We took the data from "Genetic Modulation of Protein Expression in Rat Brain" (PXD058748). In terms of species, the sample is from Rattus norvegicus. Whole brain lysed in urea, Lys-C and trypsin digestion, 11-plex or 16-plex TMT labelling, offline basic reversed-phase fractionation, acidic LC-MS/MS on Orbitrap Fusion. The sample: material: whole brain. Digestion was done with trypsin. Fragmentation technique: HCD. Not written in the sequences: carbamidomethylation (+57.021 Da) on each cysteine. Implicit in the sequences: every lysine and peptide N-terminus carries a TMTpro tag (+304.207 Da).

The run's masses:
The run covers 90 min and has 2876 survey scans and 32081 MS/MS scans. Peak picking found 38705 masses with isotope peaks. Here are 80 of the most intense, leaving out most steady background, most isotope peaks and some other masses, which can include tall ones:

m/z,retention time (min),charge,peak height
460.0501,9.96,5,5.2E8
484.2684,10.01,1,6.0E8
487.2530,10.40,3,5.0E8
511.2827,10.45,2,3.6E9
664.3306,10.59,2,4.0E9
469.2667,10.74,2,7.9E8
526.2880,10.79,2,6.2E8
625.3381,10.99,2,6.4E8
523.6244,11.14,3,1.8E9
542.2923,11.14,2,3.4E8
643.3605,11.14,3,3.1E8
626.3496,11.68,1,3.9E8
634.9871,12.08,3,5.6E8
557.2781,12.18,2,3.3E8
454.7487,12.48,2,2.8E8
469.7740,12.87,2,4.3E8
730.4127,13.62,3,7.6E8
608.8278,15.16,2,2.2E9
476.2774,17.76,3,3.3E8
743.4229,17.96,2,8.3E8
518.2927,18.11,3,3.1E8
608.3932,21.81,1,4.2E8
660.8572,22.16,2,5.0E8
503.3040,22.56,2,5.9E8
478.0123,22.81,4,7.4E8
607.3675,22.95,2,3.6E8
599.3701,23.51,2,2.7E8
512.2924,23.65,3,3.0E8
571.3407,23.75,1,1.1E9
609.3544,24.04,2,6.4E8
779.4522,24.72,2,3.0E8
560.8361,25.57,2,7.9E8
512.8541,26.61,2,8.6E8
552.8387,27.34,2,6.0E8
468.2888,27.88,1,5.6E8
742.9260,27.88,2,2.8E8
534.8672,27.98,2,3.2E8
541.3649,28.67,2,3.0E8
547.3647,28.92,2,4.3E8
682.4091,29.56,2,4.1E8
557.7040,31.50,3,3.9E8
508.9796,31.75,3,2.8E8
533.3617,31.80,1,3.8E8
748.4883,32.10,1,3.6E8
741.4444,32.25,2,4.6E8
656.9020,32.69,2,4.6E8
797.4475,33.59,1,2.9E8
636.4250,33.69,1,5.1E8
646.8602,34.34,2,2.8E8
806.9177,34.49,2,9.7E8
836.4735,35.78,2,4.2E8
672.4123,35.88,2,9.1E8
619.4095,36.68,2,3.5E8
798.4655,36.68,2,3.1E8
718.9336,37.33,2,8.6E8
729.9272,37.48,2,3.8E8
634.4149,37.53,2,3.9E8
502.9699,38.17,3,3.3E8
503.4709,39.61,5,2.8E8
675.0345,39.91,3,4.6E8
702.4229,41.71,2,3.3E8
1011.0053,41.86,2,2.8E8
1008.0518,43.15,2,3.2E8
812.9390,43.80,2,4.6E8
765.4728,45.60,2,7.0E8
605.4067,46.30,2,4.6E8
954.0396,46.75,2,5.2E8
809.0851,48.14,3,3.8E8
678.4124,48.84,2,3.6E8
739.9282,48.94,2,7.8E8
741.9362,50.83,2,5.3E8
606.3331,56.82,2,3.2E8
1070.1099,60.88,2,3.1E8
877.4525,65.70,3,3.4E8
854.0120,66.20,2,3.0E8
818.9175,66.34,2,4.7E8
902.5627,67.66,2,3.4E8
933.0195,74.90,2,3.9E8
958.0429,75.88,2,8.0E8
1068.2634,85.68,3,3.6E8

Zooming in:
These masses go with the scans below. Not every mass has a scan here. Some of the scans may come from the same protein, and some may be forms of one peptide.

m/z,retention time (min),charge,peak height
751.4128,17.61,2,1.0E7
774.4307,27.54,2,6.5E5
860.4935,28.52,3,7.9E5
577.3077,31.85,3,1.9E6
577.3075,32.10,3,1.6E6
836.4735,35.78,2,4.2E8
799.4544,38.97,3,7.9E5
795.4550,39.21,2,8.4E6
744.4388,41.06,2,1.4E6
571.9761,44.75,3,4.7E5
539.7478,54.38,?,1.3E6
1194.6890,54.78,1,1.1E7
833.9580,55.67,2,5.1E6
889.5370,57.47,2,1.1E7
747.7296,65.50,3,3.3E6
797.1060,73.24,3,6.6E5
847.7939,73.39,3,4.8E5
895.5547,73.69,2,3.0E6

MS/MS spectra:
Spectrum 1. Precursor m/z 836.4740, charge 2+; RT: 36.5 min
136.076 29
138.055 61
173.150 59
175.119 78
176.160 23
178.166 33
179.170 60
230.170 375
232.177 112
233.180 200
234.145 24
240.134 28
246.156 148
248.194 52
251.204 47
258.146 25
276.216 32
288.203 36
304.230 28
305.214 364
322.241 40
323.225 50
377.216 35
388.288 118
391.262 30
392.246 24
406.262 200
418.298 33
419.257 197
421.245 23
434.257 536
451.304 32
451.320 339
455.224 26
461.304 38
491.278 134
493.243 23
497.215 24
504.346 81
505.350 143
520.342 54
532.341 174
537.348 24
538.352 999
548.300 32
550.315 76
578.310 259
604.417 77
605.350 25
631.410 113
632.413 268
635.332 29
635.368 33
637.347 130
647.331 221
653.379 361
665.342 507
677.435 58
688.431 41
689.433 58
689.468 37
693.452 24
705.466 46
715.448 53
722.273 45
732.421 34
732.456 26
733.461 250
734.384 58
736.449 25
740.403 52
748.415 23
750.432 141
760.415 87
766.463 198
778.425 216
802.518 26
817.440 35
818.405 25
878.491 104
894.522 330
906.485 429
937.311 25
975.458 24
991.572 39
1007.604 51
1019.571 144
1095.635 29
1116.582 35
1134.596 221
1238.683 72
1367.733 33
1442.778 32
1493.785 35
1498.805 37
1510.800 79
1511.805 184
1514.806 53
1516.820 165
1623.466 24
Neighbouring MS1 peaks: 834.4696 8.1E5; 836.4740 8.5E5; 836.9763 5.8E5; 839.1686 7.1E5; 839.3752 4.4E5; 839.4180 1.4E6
What each peak is: {"451.320": "y1", "538.352": "y2", "653.379": "y3", "766.463": "y4", "419.257": "y5++", "894.522": "y6", "1007.604": "y7", "1238.683": "y10", "434.257": "b1", "491.278": "b2", "578.310": "b3", "665.342": "b4", "778.425": "b5", "906.485": "b7", "1019.571": "b8", "1134.596": "b9", "520.342": "y2-H2O", "635.368": "y3-H2O", "647.331": "b4-H2O", "760.415": "b5-H2O", "817.440": "b6-H2O", "1116.582": "b9-H2O", "406.262": "a1", "550.315": "a3", "637.347": "a4", "750.432": "a5", "878.491": "a7", "991.572": "a8", "240.134": "SIG-H2O internal", "258.146": "SIG internal", "305.214": "whole tag"}
Top hit: EGSSIGAIDSK (prob. 0.99)

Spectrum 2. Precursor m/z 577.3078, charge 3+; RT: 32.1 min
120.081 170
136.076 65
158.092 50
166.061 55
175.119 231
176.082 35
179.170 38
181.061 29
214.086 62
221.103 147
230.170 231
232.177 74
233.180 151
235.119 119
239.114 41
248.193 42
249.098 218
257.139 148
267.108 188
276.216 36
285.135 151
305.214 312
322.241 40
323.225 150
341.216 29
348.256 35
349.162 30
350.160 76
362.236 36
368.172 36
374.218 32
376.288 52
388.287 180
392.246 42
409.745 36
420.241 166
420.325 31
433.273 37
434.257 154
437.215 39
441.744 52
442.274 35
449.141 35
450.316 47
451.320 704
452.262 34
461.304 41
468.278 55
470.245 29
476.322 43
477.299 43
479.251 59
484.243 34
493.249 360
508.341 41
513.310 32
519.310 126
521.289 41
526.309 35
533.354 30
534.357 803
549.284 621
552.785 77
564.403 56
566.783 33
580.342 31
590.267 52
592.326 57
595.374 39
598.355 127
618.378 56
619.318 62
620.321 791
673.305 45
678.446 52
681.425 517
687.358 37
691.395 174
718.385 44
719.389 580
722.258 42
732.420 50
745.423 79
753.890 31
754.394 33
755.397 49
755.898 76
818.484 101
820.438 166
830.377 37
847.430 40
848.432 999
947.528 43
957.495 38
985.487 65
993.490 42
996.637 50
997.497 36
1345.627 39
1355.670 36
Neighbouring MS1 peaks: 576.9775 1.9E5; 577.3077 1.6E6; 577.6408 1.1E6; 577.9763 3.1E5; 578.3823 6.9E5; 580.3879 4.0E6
What each peak is: {"451.320": "y1", "598.355": "y2", "745.423": "y3", "441.744": "y4++", "434.257": "b1", "549.284": "b2", "620.321": "b3", "719.389": "b4", "848.432": "b5", "985.487": "b6", "493.249": "b6++", "566.783": "b7++", "534.357": "y2-CH4SO", "580.342": "y2-H2O", "681.425": "y3-CH4SO", "818.484": "y4-CH4SO", "409.745": "y4-CH4SO++", "947.528": "y5-CH4SO", "484.243": "b6-H2O++", "521.289": "a2", "592.326": "a3", "691.395": "a4", "820.438": "a5", "957.495": "a6", "239.114": "EH-CO internal", "249.098": "EH-H2O internal", "257.139": "HF-CO internal", "267.108": "EH internal", "285.135": "HF internal", "437.215": "AVEH internal", "120.081": "immonium F", "305.214": "whole tag"}
Top hit: EDAVEHFM(+15.99)K (prob. 0.99)

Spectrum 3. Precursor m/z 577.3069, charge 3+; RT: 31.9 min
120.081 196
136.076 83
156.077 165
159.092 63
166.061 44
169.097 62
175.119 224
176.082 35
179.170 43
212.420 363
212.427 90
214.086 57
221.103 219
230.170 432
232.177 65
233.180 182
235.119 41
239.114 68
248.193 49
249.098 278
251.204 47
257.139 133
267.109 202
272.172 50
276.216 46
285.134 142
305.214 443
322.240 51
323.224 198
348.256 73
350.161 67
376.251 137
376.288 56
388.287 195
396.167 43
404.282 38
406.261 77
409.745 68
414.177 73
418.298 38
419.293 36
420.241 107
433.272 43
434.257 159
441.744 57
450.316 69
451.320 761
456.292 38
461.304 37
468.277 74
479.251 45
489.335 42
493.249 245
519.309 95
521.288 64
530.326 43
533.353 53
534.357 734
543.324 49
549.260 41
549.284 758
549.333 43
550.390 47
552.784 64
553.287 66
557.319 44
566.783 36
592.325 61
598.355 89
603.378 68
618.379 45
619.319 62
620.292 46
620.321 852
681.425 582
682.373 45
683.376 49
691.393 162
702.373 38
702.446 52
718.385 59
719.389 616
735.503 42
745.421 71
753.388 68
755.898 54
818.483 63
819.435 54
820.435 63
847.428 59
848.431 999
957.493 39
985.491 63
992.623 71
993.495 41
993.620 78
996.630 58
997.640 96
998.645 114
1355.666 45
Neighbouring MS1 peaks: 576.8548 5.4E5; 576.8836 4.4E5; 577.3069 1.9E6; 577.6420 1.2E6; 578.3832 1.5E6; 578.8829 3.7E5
The same precursor as scan 2 and at about the same time. Recurring here: scan 2's b5, b6, b6++, b7++, y1, y2, y3 and y4++.
What each peak is: {"451.320": "y1", "598.355": "y2", "745.421": "y3", "441.744": "y4++", "434.257": "b1", "549.284": "b2", "620.321": "b3", "719.389": "b4", "848.431": "b5", "985.491": "b6", "493.249": "b6++", "566.783": "b7++", "534.357": "y2-CH4SO", "681.425": "y3-CH4SO", "818.483": "y4-CH4SO", "409.745": "y4-CH4SO++", "406.261": "a1", "521.288": "a2", "592.325": "a3", "691.393": "a4", "820.435": "a5", "957.493": "a6", "396.167": "EHF-H2O internal", "414.177": "EHF internal", "120.081": "immonium F", "305.214": "whole tag"}
Top hit: EDAVEHFM(+15.99)K (prob. 0.99)

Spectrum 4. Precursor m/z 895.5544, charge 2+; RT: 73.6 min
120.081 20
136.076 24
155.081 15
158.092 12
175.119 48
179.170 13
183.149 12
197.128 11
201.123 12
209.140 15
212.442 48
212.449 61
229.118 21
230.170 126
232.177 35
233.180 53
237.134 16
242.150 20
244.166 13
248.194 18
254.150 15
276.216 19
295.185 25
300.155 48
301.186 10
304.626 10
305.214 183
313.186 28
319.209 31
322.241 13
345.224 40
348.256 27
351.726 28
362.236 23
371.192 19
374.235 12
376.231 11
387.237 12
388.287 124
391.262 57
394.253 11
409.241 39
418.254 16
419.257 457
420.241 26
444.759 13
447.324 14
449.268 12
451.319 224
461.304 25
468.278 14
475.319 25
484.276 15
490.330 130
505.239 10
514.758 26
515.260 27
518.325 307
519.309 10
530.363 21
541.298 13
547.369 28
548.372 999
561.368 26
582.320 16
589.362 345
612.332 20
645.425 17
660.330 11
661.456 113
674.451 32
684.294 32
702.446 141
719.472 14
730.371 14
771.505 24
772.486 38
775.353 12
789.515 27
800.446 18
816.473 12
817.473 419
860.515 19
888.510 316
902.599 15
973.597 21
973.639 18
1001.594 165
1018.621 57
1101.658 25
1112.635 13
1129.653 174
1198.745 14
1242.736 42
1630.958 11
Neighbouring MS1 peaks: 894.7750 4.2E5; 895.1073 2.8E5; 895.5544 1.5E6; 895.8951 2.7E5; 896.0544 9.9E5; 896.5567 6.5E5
What each peak is: {"451.319": "y1", "548.372": "y2", "661.456": "y3", "789.515": "y4", "902.599": "y5", "973.639": "y6", "419.257": "b1", "518.325": "b2", "589.362": "b3", "702.446": "b4", "817.473": "b5", "888.510": "b6", "1001.594": "b7", "1129.653": "b8", "1242.736": "b9", "530.363": "y2-H2O", "771.505": "y4-H2O", "772.486": "y4-NH3", "800.446": "b5-NH3", "1112.635": "b8-NH3", "391.262": "a1", "490.330": "a2", "561.368": "a3", "674.451": "a4", "860.515": "a6", "973.597": "a7", "1101.658": "a8", "201.123": "LD-CO internal", "229.118": "LD internal", "242.150": "LQ internal", "300.155": "ALD internal", "313.186": "ALQ internal", "371.192": "ALDA internal", "305.214": "whole tag"}
Top hit: NVALDALQLPK (prob. 0.99)

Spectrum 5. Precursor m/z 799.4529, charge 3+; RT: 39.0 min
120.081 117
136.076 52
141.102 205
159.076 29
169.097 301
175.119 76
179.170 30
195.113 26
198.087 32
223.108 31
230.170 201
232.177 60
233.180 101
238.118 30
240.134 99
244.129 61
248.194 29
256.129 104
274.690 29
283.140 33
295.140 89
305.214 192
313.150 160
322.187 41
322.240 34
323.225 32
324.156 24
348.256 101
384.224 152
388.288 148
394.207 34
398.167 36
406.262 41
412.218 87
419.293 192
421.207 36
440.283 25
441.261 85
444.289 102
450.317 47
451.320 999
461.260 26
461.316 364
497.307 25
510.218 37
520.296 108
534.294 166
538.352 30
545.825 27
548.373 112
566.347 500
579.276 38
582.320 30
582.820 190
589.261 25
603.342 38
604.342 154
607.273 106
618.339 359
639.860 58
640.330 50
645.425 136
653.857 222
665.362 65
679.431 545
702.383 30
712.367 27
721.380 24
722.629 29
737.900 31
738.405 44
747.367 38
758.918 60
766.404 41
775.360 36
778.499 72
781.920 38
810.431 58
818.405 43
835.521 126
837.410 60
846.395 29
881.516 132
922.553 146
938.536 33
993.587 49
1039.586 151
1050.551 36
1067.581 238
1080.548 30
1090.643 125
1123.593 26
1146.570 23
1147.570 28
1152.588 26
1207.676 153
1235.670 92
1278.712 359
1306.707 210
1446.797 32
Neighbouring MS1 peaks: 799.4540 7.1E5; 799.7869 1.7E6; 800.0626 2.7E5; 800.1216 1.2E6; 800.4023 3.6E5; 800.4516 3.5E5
What each peak is: {"451.320": "y1", "566.347": "y2", "679.431": "y3", "778.499": "y4", "835.521": "y5", "922.553": "y6", "993.587": "y7", "1090.643": "y8", "545.825": "y8++", "461.316": "b1", "881.516": "b5", "441.261": "b5++", "938.536": "b6", "1067.581": "b7", "534.294": "b7++", "582.820": "b8++", "1235.670": "b9", "618.339": "b9++", "1306.707": "b10", "653.857": "b10++", "702.383": "b11++", "737.900": "b12++", "461.260": "b6-NH3++", "1050.551": "b7-NH3", "1039.586": "a7", "1207.676": "a9", "1278.712": "a10", "141.102": "PA-CO internal", "159.076": "AS internal", "169.097": "PA internal", "195.113": "PP internal", "238.118": "PAS-H2O internal", "240.134": "PAA internal", "244.129": "SGV internal", "256.129": "PAS internal", "313.150": "PASG internal", "324.156": "PPE internal", "412.218": "PASGV internal", "421.207": "PPPE internal", "510.218": "PPEGE internal", "607.273": "PPPEGE internal", "305.214": "whole tag", "738.405": "b12++ isotope"}
Top hit: RPPPEGEPAAPASGVLDK (prob. 0.99)

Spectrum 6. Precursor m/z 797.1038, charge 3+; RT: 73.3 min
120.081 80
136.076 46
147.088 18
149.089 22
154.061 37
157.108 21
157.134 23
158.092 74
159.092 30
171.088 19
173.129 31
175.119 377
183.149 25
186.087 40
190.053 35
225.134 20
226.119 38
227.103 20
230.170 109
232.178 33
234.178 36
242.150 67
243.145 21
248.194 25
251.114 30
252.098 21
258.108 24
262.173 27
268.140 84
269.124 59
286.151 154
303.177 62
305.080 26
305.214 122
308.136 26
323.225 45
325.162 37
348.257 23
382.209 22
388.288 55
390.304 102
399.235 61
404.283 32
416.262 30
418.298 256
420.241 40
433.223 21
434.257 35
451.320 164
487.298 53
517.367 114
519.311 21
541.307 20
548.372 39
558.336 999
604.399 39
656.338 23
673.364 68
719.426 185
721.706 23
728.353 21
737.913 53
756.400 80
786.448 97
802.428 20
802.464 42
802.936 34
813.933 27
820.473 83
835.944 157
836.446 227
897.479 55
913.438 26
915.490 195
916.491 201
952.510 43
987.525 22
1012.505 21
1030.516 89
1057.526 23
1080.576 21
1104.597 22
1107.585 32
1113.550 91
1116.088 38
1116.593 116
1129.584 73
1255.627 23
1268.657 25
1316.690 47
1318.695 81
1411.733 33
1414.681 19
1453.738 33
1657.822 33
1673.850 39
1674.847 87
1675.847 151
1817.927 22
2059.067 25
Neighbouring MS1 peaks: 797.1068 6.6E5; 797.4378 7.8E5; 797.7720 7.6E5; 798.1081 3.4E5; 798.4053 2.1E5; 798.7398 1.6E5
What each peak is: {"175.119": "y1", "303.177": "y2", "416.262": "y3", "487.298": "y4", "558.336": "y5", "673.364": "y6", "786.448": "y7", "915.490": "y8", "1030.516": "y9", "1129.584": "y10", "835.944": "y15++", "418.298": "b1", "517.367": "b2", "604.399": "b3", "719.426": "b4", "820.473": "b5", "737.913": "b11++", "802.428": "b12++", "916.491": "b14++", "987.525": "b16++", "157.108": "y1-H2O", "158.092": "y1-NH3", "286.151": "y2-NH3", "399.235": "y3-NH3", "541.307": "y5-NH3", "656.338": "y6-NH3", "897.479": "y8-H2O", "1012.505": "y9-H2O", "1268.657": "y11-NH3", "1453.738": "y13-NH3", "802.464": "b5-H2O", "390.304": "a1", "186.087": "GQ internal", "242.150": "IQ internal", "258.108": "DAA internal", "305.214": "whole tag", "802.936": "b12++ isotope", "836.446": "y15++ isotope"}
Top hit: LVSDTVGQRVDEIDAAIQR (prob. 0.99)

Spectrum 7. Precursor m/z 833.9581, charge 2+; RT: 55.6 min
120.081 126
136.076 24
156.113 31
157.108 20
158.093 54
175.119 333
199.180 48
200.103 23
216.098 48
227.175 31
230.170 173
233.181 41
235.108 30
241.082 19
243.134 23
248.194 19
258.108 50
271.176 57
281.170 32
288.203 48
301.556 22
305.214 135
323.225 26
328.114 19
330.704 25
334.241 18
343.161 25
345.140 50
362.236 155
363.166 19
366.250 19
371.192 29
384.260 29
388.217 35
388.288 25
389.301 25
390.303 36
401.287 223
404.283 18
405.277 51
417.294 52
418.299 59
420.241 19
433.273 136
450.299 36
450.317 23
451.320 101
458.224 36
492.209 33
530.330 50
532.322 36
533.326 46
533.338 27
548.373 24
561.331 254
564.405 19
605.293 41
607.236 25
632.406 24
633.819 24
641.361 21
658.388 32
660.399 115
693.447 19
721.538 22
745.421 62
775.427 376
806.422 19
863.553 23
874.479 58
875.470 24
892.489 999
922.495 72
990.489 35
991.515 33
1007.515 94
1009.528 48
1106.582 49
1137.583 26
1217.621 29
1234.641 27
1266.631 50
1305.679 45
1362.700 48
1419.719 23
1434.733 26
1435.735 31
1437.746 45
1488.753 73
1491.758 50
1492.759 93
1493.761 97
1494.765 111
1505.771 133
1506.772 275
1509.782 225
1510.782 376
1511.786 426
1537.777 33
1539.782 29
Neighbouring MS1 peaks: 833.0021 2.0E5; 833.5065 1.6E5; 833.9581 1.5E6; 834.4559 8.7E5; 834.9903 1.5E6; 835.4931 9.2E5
What each peak is: {"175.119": "y1", "288.203": "y2", "401.287": "y3", "530.330": "y4", "658.388": "y5", "745.421": "y6", "892.489": "y7", "1007.515": "y8", "1106.582": "y9", "1234.641": "y10", "1305.679": "y11", "362.236": "b1", "433.273": "b2", "561.331": "b3", "660.399": "b4", "775.427": "b5", "922.495": "b6", "1009.528": "b7", "1137.583": "b8", "1266.631": "b9", "157.108": "y1-H2O", "158.093": "y1-NH3", "271.176": "y2-NH3", "384.260": "y3-NH3", "641.361": "y5-NH3", "874.479": "y7-H2O", "875.470": "y7-NH3", "990.489": "y8-NH3", "1217.621": "y10-NH3", "991.515": "b7-H2O", "334.241": "a1", "405.277": "a2", "533.338": "a3", "632.406": "a4", "199.180": "LI-CO internal", "200.103": "AQ internal", "216.098": "SQ internal", "227.175": "LI internal", "235.108": "FS internal", "243.134": "EL internal", "258.108": "QE internal", "343.161": "QVD internal", "345.140": "SQE internal", "363.166": "FSQ internal", "371.192": "QEL internal", "458.224": "SQEL internal", "492.209": "FSQE internal", "120.081": "immonium F", "305.214": "whole tag"}
Top hit: GAQVDFSQELIR (prob. 0.99)

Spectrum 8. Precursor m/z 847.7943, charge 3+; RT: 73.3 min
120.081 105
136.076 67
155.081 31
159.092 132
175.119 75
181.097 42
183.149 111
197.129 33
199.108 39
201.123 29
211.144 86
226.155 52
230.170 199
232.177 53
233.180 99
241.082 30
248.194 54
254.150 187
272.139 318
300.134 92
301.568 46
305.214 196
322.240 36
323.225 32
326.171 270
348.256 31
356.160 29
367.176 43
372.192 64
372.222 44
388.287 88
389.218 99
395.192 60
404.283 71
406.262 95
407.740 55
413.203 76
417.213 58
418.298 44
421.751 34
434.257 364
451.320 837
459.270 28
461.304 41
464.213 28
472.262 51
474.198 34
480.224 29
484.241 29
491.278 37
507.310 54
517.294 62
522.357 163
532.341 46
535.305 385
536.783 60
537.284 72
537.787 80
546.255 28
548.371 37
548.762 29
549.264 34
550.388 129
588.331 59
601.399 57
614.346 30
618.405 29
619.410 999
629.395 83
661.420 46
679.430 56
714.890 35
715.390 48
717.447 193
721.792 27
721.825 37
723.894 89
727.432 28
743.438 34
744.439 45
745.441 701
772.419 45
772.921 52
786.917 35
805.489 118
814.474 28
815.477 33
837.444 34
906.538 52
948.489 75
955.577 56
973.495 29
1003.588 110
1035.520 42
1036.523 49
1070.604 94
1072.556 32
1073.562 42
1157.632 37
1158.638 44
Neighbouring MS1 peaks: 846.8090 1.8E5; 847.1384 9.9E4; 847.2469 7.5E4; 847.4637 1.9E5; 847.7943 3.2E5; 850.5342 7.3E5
What each peak is: {"451.320": "y1", "522.357": "y2", "619.410": "y3", "805.489": "y4", "906.538": "y5", "1003.588": "y6", "434.257": "b1", "535.305": "b2", "745.441": "b4", "955.577": "b6", "1070.604": "b7", "1157.632": "b8", "601.399": "y3-H2O", "517.294": "b2-H2O", "614.346": "b3-H2O", "727.432": "b4-H2O", "406.262": "a1", "507.310": "a2", "717.447": "a4", "181.097": "TP-H2O internal", "183.149": "PL-CO internal", "199.108": "TP internal", "211.144": "PL internal", "326.171": "PID internal", "413.203": "PIDS internal", "120.081": "immonium F", "159.092": "immonium W", "305.214": "whole tag", "1158.638": "b8 isotope"}
Top hit: ETPLPIDSSM(+15.99)FPTWPAK (prob. 0.90)

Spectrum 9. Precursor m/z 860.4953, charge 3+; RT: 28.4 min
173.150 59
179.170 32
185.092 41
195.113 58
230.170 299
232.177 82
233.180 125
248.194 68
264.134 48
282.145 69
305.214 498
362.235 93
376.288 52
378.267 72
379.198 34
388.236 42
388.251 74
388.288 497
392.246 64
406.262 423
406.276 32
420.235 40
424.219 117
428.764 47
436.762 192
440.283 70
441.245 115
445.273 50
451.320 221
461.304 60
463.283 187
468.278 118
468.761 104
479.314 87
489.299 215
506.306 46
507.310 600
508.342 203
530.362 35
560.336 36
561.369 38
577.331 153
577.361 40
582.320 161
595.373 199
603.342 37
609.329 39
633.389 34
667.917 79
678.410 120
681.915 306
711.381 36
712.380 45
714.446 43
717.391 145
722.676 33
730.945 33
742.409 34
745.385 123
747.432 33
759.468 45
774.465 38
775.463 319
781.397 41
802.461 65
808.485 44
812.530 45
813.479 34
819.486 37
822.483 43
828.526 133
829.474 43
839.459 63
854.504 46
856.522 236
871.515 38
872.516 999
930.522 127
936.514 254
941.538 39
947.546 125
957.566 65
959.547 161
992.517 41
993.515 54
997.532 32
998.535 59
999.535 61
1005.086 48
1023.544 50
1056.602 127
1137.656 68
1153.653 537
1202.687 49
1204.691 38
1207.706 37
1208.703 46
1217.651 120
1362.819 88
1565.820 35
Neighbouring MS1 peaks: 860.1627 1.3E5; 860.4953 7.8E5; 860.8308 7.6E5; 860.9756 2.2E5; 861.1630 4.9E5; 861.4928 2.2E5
What each peak is: {"451.320": "y1", "508.342": "y2", "595.373": "y3", "742.409": "y4", "839.459": "y5", "420.235": "y5++", "936.514": "y6", "468.761": "y6++", "1023.544": "y7", "1217.651": "y9", "609.329": "y9++", "406.262": "b1", "507.310": "b2", "802.461": "b5", "930.522": "b6", "1362.819": "b7", "681.915": "b7++", "822.483": "b10++", "577.361": "y3-H2O", "678.410": "y4-CH4SO", "775.463": "y5-CH4SO", "388.236": "y5-CH4SO++", "872.516": "y6-CH4SO", "436.762": "y6-CH4SO++", "959.547": "y7-CH4SO", "1056.602": "y8-CH4SO", "1153.653": "y9-CH4SO", "577.331": "y9-CH4SO++", "489.299": "b2-H2O", "813.479": "b10-H2O++", "378.267": "a1", "479.314": "a2", "774.465": "a5", "264.134": "PPS-H2O internal", "282.145": "PPS internal", "379.198": "PPSP internal", "424.219": "PPTQ internal", "714.446": "KPPS internal", "759.468": "PTQK internal", "856.522": "PPTQK internal", "305.214": "whole tag"}
Top hit: TTPPTQKPPSPPM(+15.99)SGK (prob. 0.99)

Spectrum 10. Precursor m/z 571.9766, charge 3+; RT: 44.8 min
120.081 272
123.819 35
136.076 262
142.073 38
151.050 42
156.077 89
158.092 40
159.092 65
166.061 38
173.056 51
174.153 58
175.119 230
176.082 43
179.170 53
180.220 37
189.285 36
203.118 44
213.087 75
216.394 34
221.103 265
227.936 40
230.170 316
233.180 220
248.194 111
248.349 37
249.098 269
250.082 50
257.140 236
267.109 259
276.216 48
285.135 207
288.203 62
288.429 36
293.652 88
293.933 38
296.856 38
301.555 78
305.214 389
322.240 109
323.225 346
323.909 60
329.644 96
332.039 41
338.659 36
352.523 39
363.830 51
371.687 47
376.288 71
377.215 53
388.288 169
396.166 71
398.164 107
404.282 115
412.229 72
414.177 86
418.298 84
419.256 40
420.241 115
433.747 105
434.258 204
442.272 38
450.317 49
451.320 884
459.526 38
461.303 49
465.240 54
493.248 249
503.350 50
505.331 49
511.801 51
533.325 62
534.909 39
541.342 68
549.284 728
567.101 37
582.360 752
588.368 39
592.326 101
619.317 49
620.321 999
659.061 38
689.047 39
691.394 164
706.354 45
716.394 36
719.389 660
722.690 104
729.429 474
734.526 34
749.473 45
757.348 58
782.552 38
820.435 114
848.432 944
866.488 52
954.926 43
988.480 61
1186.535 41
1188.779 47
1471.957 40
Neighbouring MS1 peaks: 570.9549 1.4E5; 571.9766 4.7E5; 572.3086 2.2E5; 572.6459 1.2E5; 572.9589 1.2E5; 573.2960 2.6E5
Against scan 3, this peptide measures about 15.99 Da lighter. The peaks in common include that scan's b1, b2, b3, b4, b5, b6++ and y1. Shifted by that mass, divided by the ion's charge: scan 3's y2 to 582.360, y3 to 729.429, y4++ to 433.747.
What each peak is: {"451.320": "y1", "582.360": "y2", "729.429": "y3", "866.488": "y4", "433.747": "y4++", "434.258": "b1", "549.284": "b2", "620.321": "b3", "719.389": "b4", "848.432": "b5", "493.248": "b6++", "592.326": "a3", "691.394": "a4", "820.435": "a5", "249.098": "EH-H2O internal", "257.140": "HF-CO internal", "267.109": "EH internal", "285.135": "HF internal", "396.166": "EHF-H2O internal", "414.177": "EHF internal", "120.081": "immonium F", "305.214": "whole tag"}
Top hit: EDAVEHFMK (prob. 0.99)

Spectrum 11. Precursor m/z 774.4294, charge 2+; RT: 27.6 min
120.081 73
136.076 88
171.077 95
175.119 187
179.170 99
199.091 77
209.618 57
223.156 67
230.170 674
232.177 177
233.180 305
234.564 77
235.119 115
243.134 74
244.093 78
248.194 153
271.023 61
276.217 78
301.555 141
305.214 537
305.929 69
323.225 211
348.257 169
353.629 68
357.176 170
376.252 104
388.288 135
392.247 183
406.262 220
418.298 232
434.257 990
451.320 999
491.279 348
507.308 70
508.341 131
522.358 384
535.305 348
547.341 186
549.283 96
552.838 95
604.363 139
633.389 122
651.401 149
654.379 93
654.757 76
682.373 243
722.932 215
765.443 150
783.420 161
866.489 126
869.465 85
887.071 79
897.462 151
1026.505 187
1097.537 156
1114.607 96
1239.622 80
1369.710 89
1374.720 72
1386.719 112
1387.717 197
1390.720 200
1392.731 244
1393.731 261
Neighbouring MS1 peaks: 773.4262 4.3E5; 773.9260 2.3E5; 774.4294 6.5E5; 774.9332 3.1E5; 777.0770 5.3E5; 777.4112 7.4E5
What each peak is: {"451.320": "y1", "522.358": "y2", "651.401": "y3", "765.443": "y4", "866.489": "y5", "1114.607": "y7", "434.257": "b1", "535.305": "b2", "682.373": "b3", "783.420": "b4", "897.462": "b5", "1026.505": "b6", "1097.537": "b7", "633.389": "y3-H2O", "406.262": "a1", "507.308": "a2", "654.379": "a3", "869.465": "a5", "244.093": "NE internal", "120.081": "immonium F", "305.214": "whole tag"}
Top hit: ETFTNEAK (prob. 0.99)

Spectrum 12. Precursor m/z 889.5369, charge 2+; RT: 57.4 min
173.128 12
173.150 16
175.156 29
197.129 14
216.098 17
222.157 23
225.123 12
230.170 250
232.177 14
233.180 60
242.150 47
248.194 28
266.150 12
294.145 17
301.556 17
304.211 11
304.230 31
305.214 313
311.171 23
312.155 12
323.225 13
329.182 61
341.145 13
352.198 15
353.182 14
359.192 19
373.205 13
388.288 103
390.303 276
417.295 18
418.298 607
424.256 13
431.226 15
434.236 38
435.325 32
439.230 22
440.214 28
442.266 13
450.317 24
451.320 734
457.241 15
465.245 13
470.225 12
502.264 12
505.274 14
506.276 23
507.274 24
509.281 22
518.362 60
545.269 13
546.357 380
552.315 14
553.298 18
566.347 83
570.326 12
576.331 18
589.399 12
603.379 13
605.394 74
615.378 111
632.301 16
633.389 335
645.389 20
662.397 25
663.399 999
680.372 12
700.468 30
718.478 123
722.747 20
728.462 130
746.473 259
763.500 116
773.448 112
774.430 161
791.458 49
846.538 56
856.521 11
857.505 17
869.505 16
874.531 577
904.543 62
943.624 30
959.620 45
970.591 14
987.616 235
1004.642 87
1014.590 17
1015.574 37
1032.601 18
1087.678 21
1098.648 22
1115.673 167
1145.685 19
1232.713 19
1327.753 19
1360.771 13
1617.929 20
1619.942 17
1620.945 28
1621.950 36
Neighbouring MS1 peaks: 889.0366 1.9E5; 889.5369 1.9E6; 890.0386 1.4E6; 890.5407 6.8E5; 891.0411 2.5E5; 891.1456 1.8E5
What each peak is: {"451.320": "y1", "566.347": "y2", "663.399": "y3", "791.458": "y4", "904.543": "y5", "1032.601": "y6", "1145.685": "y7", "1232.713": "y8", "1360.771": "y9", "418.298": "b1", "546.357": "b2", "633.389": "b3", "746.473": "b4", "874.531": "b5", "987.616": "b6", "1115.673": "b7", "1327.753": "b9", "645.389": "y3-H2O", "773.448": "y4-H2O", "774.430": "y4-NH3", "1014.590": "y6-H2O", "1015.574": "y6-NH3", "615.378": "b3-H2O", "728.462": "b4-H2O", "856.521": "b5-H2O", "857.505": "b5-NH3", "970.591": "b6-NH3", "1098.648": "b7-NH3", "390.303": "a1", "518.362": "a2", "605.394": "a3", "718.478": "a4", "846.538": "a5", "959.620": "a6", "1087.678": "a7", "216.098": "QS internal", "242.150": "LQ internal", "311.171": "QSL-H2O internal", "329.182": "QSL internal", "341.145": "QPD internal", "442.266": "SLQL internal", "457.241": "QSLQ internal", "305.214": "whole tag"}
Top hit: LQSLQLQPDK (prob. 0.99)

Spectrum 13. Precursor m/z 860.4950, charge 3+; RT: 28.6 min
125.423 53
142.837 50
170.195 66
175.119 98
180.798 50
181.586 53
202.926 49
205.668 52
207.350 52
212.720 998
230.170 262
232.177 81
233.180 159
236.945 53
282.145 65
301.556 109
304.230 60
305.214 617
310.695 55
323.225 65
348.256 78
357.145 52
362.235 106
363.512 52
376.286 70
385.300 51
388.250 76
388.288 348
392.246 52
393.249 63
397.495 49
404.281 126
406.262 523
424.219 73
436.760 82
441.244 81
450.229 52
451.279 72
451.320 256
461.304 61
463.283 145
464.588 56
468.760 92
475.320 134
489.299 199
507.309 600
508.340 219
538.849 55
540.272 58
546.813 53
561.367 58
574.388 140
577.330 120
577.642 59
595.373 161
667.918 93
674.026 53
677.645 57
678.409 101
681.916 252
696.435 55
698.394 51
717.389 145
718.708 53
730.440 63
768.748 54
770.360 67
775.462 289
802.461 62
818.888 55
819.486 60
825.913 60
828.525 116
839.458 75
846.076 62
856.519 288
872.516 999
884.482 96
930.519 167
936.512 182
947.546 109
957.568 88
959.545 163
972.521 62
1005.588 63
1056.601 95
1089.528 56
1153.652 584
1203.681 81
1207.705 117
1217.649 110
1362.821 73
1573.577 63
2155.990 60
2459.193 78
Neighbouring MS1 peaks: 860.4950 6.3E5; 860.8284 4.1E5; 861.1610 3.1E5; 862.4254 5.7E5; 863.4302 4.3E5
Same precursor as scan 9 and at about the same time. The peaks in common include scan 9's b7++, y1, y2, y3, y5, y6, y6++ and y9.
What each peak is: {"451.320": "y1", "508.340": "y2", "595.373": "y3", "839.458": "y5", "936.512": "y6", "468.760": "y6++", "1217.649": "y9", "406.262": "b1", "507.309": "b2", "802.461": "b5", "930.519": "b6", "1362.821": "b7", "681.916": "b7++", "730.440": "b8++", "678.409": "y4-CH4SO", "775.462": "y5-CH4SO", "872.516": "y6-CH4SO", "436.760": "y6-CH4SO++", "959.545": "y7-CH4SO", "1056.601": "y8-CH4SO", "1153.652": "y9-CH4SO", "489.299": "b2-H2O", "282.145": "PPS internal", "424.219": "PPTQ internal", "856.519": "PPTQK internal", "305.214": "whole tag"}
Top hit: TTPPTQKPPSPPM(+15.99)SGK (prob. 0.99)

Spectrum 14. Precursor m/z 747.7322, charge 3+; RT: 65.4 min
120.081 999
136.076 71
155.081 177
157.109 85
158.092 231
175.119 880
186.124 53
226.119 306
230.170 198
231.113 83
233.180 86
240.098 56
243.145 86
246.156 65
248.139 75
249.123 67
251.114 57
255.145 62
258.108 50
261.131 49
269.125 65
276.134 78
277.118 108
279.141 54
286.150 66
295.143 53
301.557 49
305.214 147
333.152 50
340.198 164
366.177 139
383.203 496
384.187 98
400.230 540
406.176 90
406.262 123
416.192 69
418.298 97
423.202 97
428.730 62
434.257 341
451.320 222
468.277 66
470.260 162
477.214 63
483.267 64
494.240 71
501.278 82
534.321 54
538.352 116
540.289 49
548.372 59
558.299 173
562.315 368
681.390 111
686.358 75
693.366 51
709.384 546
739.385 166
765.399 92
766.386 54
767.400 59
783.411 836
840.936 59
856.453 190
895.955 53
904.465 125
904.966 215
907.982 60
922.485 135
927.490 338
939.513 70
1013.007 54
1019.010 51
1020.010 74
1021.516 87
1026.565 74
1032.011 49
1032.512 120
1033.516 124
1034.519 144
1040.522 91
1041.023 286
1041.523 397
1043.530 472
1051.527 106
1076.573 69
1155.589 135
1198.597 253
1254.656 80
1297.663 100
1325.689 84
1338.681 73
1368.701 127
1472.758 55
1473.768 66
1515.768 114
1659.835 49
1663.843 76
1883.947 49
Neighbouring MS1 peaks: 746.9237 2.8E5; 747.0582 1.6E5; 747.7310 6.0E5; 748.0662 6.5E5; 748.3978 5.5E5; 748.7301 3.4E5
What each peak is: {"175.119": "y1", "246.156": "y2", "400.230": "y4", "501.278": "y5", "558.299": "y6", "686.358": "y7", "783.411": "y8", "939.513": "y9", "470.260": "y9++", "693.366": "y13++", "904.465": "y16++", "434.257": "b1", "562.315": "b2", "709.384": "b3", "856.453": "b4", "927.490": "b5", "1026.565": "b6", "157.109": "y1-H2O", "158.092": "y1-NH3", "286.150": "y3-NH3", "383.203": "y4-NH3", "483.267": "y5-H2O", "540.289": "y6-H2O", "765.399": "y8-H2O", "766.386": "y8-NH3", "922.485": "y9-NH3", "1051.527": "y10-NH3", "1198.597": "y11-NH3", "1297.663": "y12-NH3", "1368.701": "y13-NH3", "1515.768": "y14-NH3", "895.955": "y16-NH3++", "406.262": "a1", "534.321": "a2", "681.390": "a3", "155.081": "PG internal", "226.119": "PQ internal", "248.139": "QF-CO internal", "249.123": "FE-CO internal", "276.134": "QF internal", "277.118": "FE internal", "295.143": "FF internal", "384.187": "PQGT internal", "423.202": "QFF internal", "494.240": "QFFA internal", "120.081": "immonium F", "305.214": "whole tag", "904.966": "y16++ isotope"}
Top hit: EQFFAVFERPQGTPGAR (prob. 0.99)

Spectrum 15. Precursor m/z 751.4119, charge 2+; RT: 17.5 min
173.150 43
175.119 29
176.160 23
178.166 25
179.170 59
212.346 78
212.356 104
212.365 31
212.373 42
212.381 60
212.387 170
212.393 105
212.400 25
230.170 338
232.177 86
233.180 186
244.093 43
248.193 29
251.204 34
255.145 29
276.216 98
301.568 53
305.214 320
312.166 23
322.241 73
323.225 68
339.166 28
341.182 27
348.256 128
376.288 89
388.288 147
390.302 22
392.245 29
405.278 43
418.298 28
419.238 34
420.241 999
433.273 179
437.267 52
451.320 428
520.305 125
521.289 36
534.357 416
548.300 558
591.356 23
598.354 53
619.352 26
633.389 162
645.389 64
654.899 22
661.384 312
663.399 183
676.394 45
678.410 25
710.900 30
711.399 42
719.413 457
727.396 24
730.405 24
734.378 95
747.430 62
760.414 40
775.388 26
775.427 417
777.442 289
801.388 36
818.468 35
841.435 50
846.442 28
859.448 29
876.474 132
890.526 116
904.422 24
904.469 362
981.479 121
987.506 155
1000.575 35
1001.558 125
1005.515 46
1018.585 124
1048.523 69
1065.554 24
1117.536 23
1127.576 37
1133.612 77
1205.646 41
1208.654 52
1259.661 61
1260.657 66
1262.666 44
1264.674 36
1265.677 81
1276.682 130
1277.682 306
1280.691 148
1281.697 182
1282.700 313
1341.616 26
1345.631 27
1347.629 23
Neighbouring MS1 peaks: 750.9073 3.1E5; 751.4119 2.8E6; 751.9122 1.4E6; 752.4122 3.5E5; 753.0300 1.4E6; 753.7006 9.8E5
What each peak is: {"451.320": "y1", "598.354": "y2", "727.396": "y3", "841.435": "y4", "420.241": "b1", "548.300": "b2", "661.384": "b3", "775.427": "b4", "904.469": "b5", "534.357": "y2-CH4SO", "663.399": "y3-CH4SO", "777.442": "y4-CH4SO", "890.526": "y5-CH4SO", "1018.585": "y6-CH4SO", "1065.554": "y6-NH3", "987.506": "b6-CH4SO", "392.245": "a1", "520.305": "a2", "633.389": "a3", "747.430": "a4", "876.474": "a5", "719.413": "precursor-CH4SO++", "305.214": "whole tag"}
Top hit: DQLNEM(+15.99)K (prob. 0.98)

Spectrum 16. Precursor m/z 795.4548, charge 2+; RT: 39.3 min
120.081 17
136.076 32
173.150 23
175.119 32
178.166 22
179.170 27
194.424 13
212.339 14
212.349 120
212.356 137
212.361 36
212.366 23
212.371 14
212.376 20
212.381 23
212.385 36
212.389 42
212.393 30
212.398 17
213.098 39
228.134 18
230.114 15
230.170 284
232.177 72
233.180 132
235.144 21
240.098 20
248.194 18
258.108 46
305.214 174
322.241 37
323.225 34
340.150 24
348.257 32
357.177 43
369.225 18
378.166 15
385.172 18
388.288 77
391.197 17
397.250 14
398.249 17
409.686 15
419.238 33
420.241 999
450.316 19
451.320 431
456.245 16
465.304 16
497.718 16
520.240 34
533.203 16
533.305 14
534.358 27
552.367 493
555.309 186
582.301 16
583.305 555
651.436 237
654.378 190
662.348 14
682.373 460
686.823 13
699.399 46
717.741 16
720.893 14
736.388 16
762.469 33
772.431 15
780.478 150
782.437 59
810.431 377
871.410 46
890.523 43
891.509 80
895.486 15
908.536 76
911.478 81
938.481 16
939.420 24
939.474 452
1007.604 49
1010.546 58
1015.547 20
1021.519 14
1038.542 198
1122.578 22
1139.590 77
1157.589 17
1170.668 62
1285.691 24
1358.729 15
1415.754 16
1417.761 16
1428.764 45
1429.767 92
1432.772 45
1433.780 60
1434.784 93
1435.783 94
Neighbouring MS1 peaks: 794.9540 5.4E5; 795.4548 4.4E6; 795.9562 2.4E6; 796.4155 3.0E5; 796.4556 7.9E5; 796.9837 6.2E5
What each peak is: {"451.320": "y1", "552.367": "y2", "651.436": "y3", "780.478": "y4", "908.536": "y5", "1007.604": "y6", "1170.668": "y7", "420.241": "b1", "583.305": "b2", "682.373": "b3", "810.431": "b4", "939.474": "b5", "1038.542": "b6", "1139.590": "b7", "534.358": "y2-H2O", "762.469": "y4-H2O", "890.523": "y5-H2O", "891.509": "y5-NH3", "1021.519": "b6-NH3", "555.309": "a2", "654.378": "a3", "782.437": "a4", "911.478": "a5", "1010.546": "a6", "228.134": "VQ internal", "230.114": "QE-CO internal", "240.098": "QE-H2O internal", "258.108": "QE internal", "357.177": "VQE internal", "391.197": "YVQ internal", "456.245": "VQEV internal", "520.240": "YVQE internal", "136.076": "immonium Y", "305.214": "whole tag"}
Top hit: DYVQEVTK (prob. 0.99)

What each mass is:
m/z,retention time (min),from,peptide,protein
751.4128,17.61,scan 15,DQLNEM(+15.99)K,Macf1
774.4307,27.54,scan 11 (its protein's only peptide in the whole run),ETFTNEAK,Pcnt (rests on one peptide)
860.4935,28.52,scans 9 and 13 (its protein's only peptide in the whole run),TTPPTQKPPSPPM(+15.99)SGK,Abi2 (rests on one peptide)
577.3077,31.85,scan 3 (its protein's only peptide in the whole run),EDAVEHFM(+15.99)K,Parp1 (rests on one peptide)
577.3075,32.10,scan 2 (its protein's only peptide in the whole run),EDAVEHFM(+15.99)K,Parp1 (rests on one peptide)
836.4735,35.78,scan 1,EGSSIGAIDSK,Cs
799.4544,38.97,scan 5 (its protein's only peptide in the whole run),RPPPEGEPAAPASGVLDK,Ano8 (rests on one peptide)
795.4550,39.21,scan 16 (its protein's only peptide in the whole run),DYVQEVTK,Pdcl3 (rests on one peptide)
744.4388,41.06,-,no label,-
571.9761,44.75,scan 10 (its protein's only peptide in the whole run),EDAVEHFMK,Parp1 (rests on one peptide)
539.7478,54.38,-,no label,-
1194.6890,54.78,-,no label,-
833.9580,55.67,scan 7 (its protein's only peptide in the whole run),GAQVDFSQELIR,Isca2 (rests on one peptide)
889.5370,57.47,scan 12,LQSLQLQPDK,Scp2
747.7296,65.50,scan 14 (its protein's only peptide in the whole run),EQFFAVFERPQGTPGAR,Plxnd1 (rests on one peptide)
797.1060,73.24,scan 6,LVSDTVGQRVDEIDAAIQR,Macf1
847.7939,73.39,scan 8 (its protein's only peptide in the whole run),ETPLPIDSSM(+15.99)FPTWPAK,Protein kinase domain-containing protein (A0ABK0LRM0) (rests on one peptide)
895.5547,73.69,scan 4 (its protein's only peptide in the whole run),NVALDALQLPK,Fbxl18 (rests on one peptide)

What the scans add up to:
- Scans 6 and 15: 2 peptides of Microtubule-actin cross-linking factor 1 (Macf1, D3ZHV2). These scans cover residues 3696-3714 and 4193-4199 of its 5430 residues.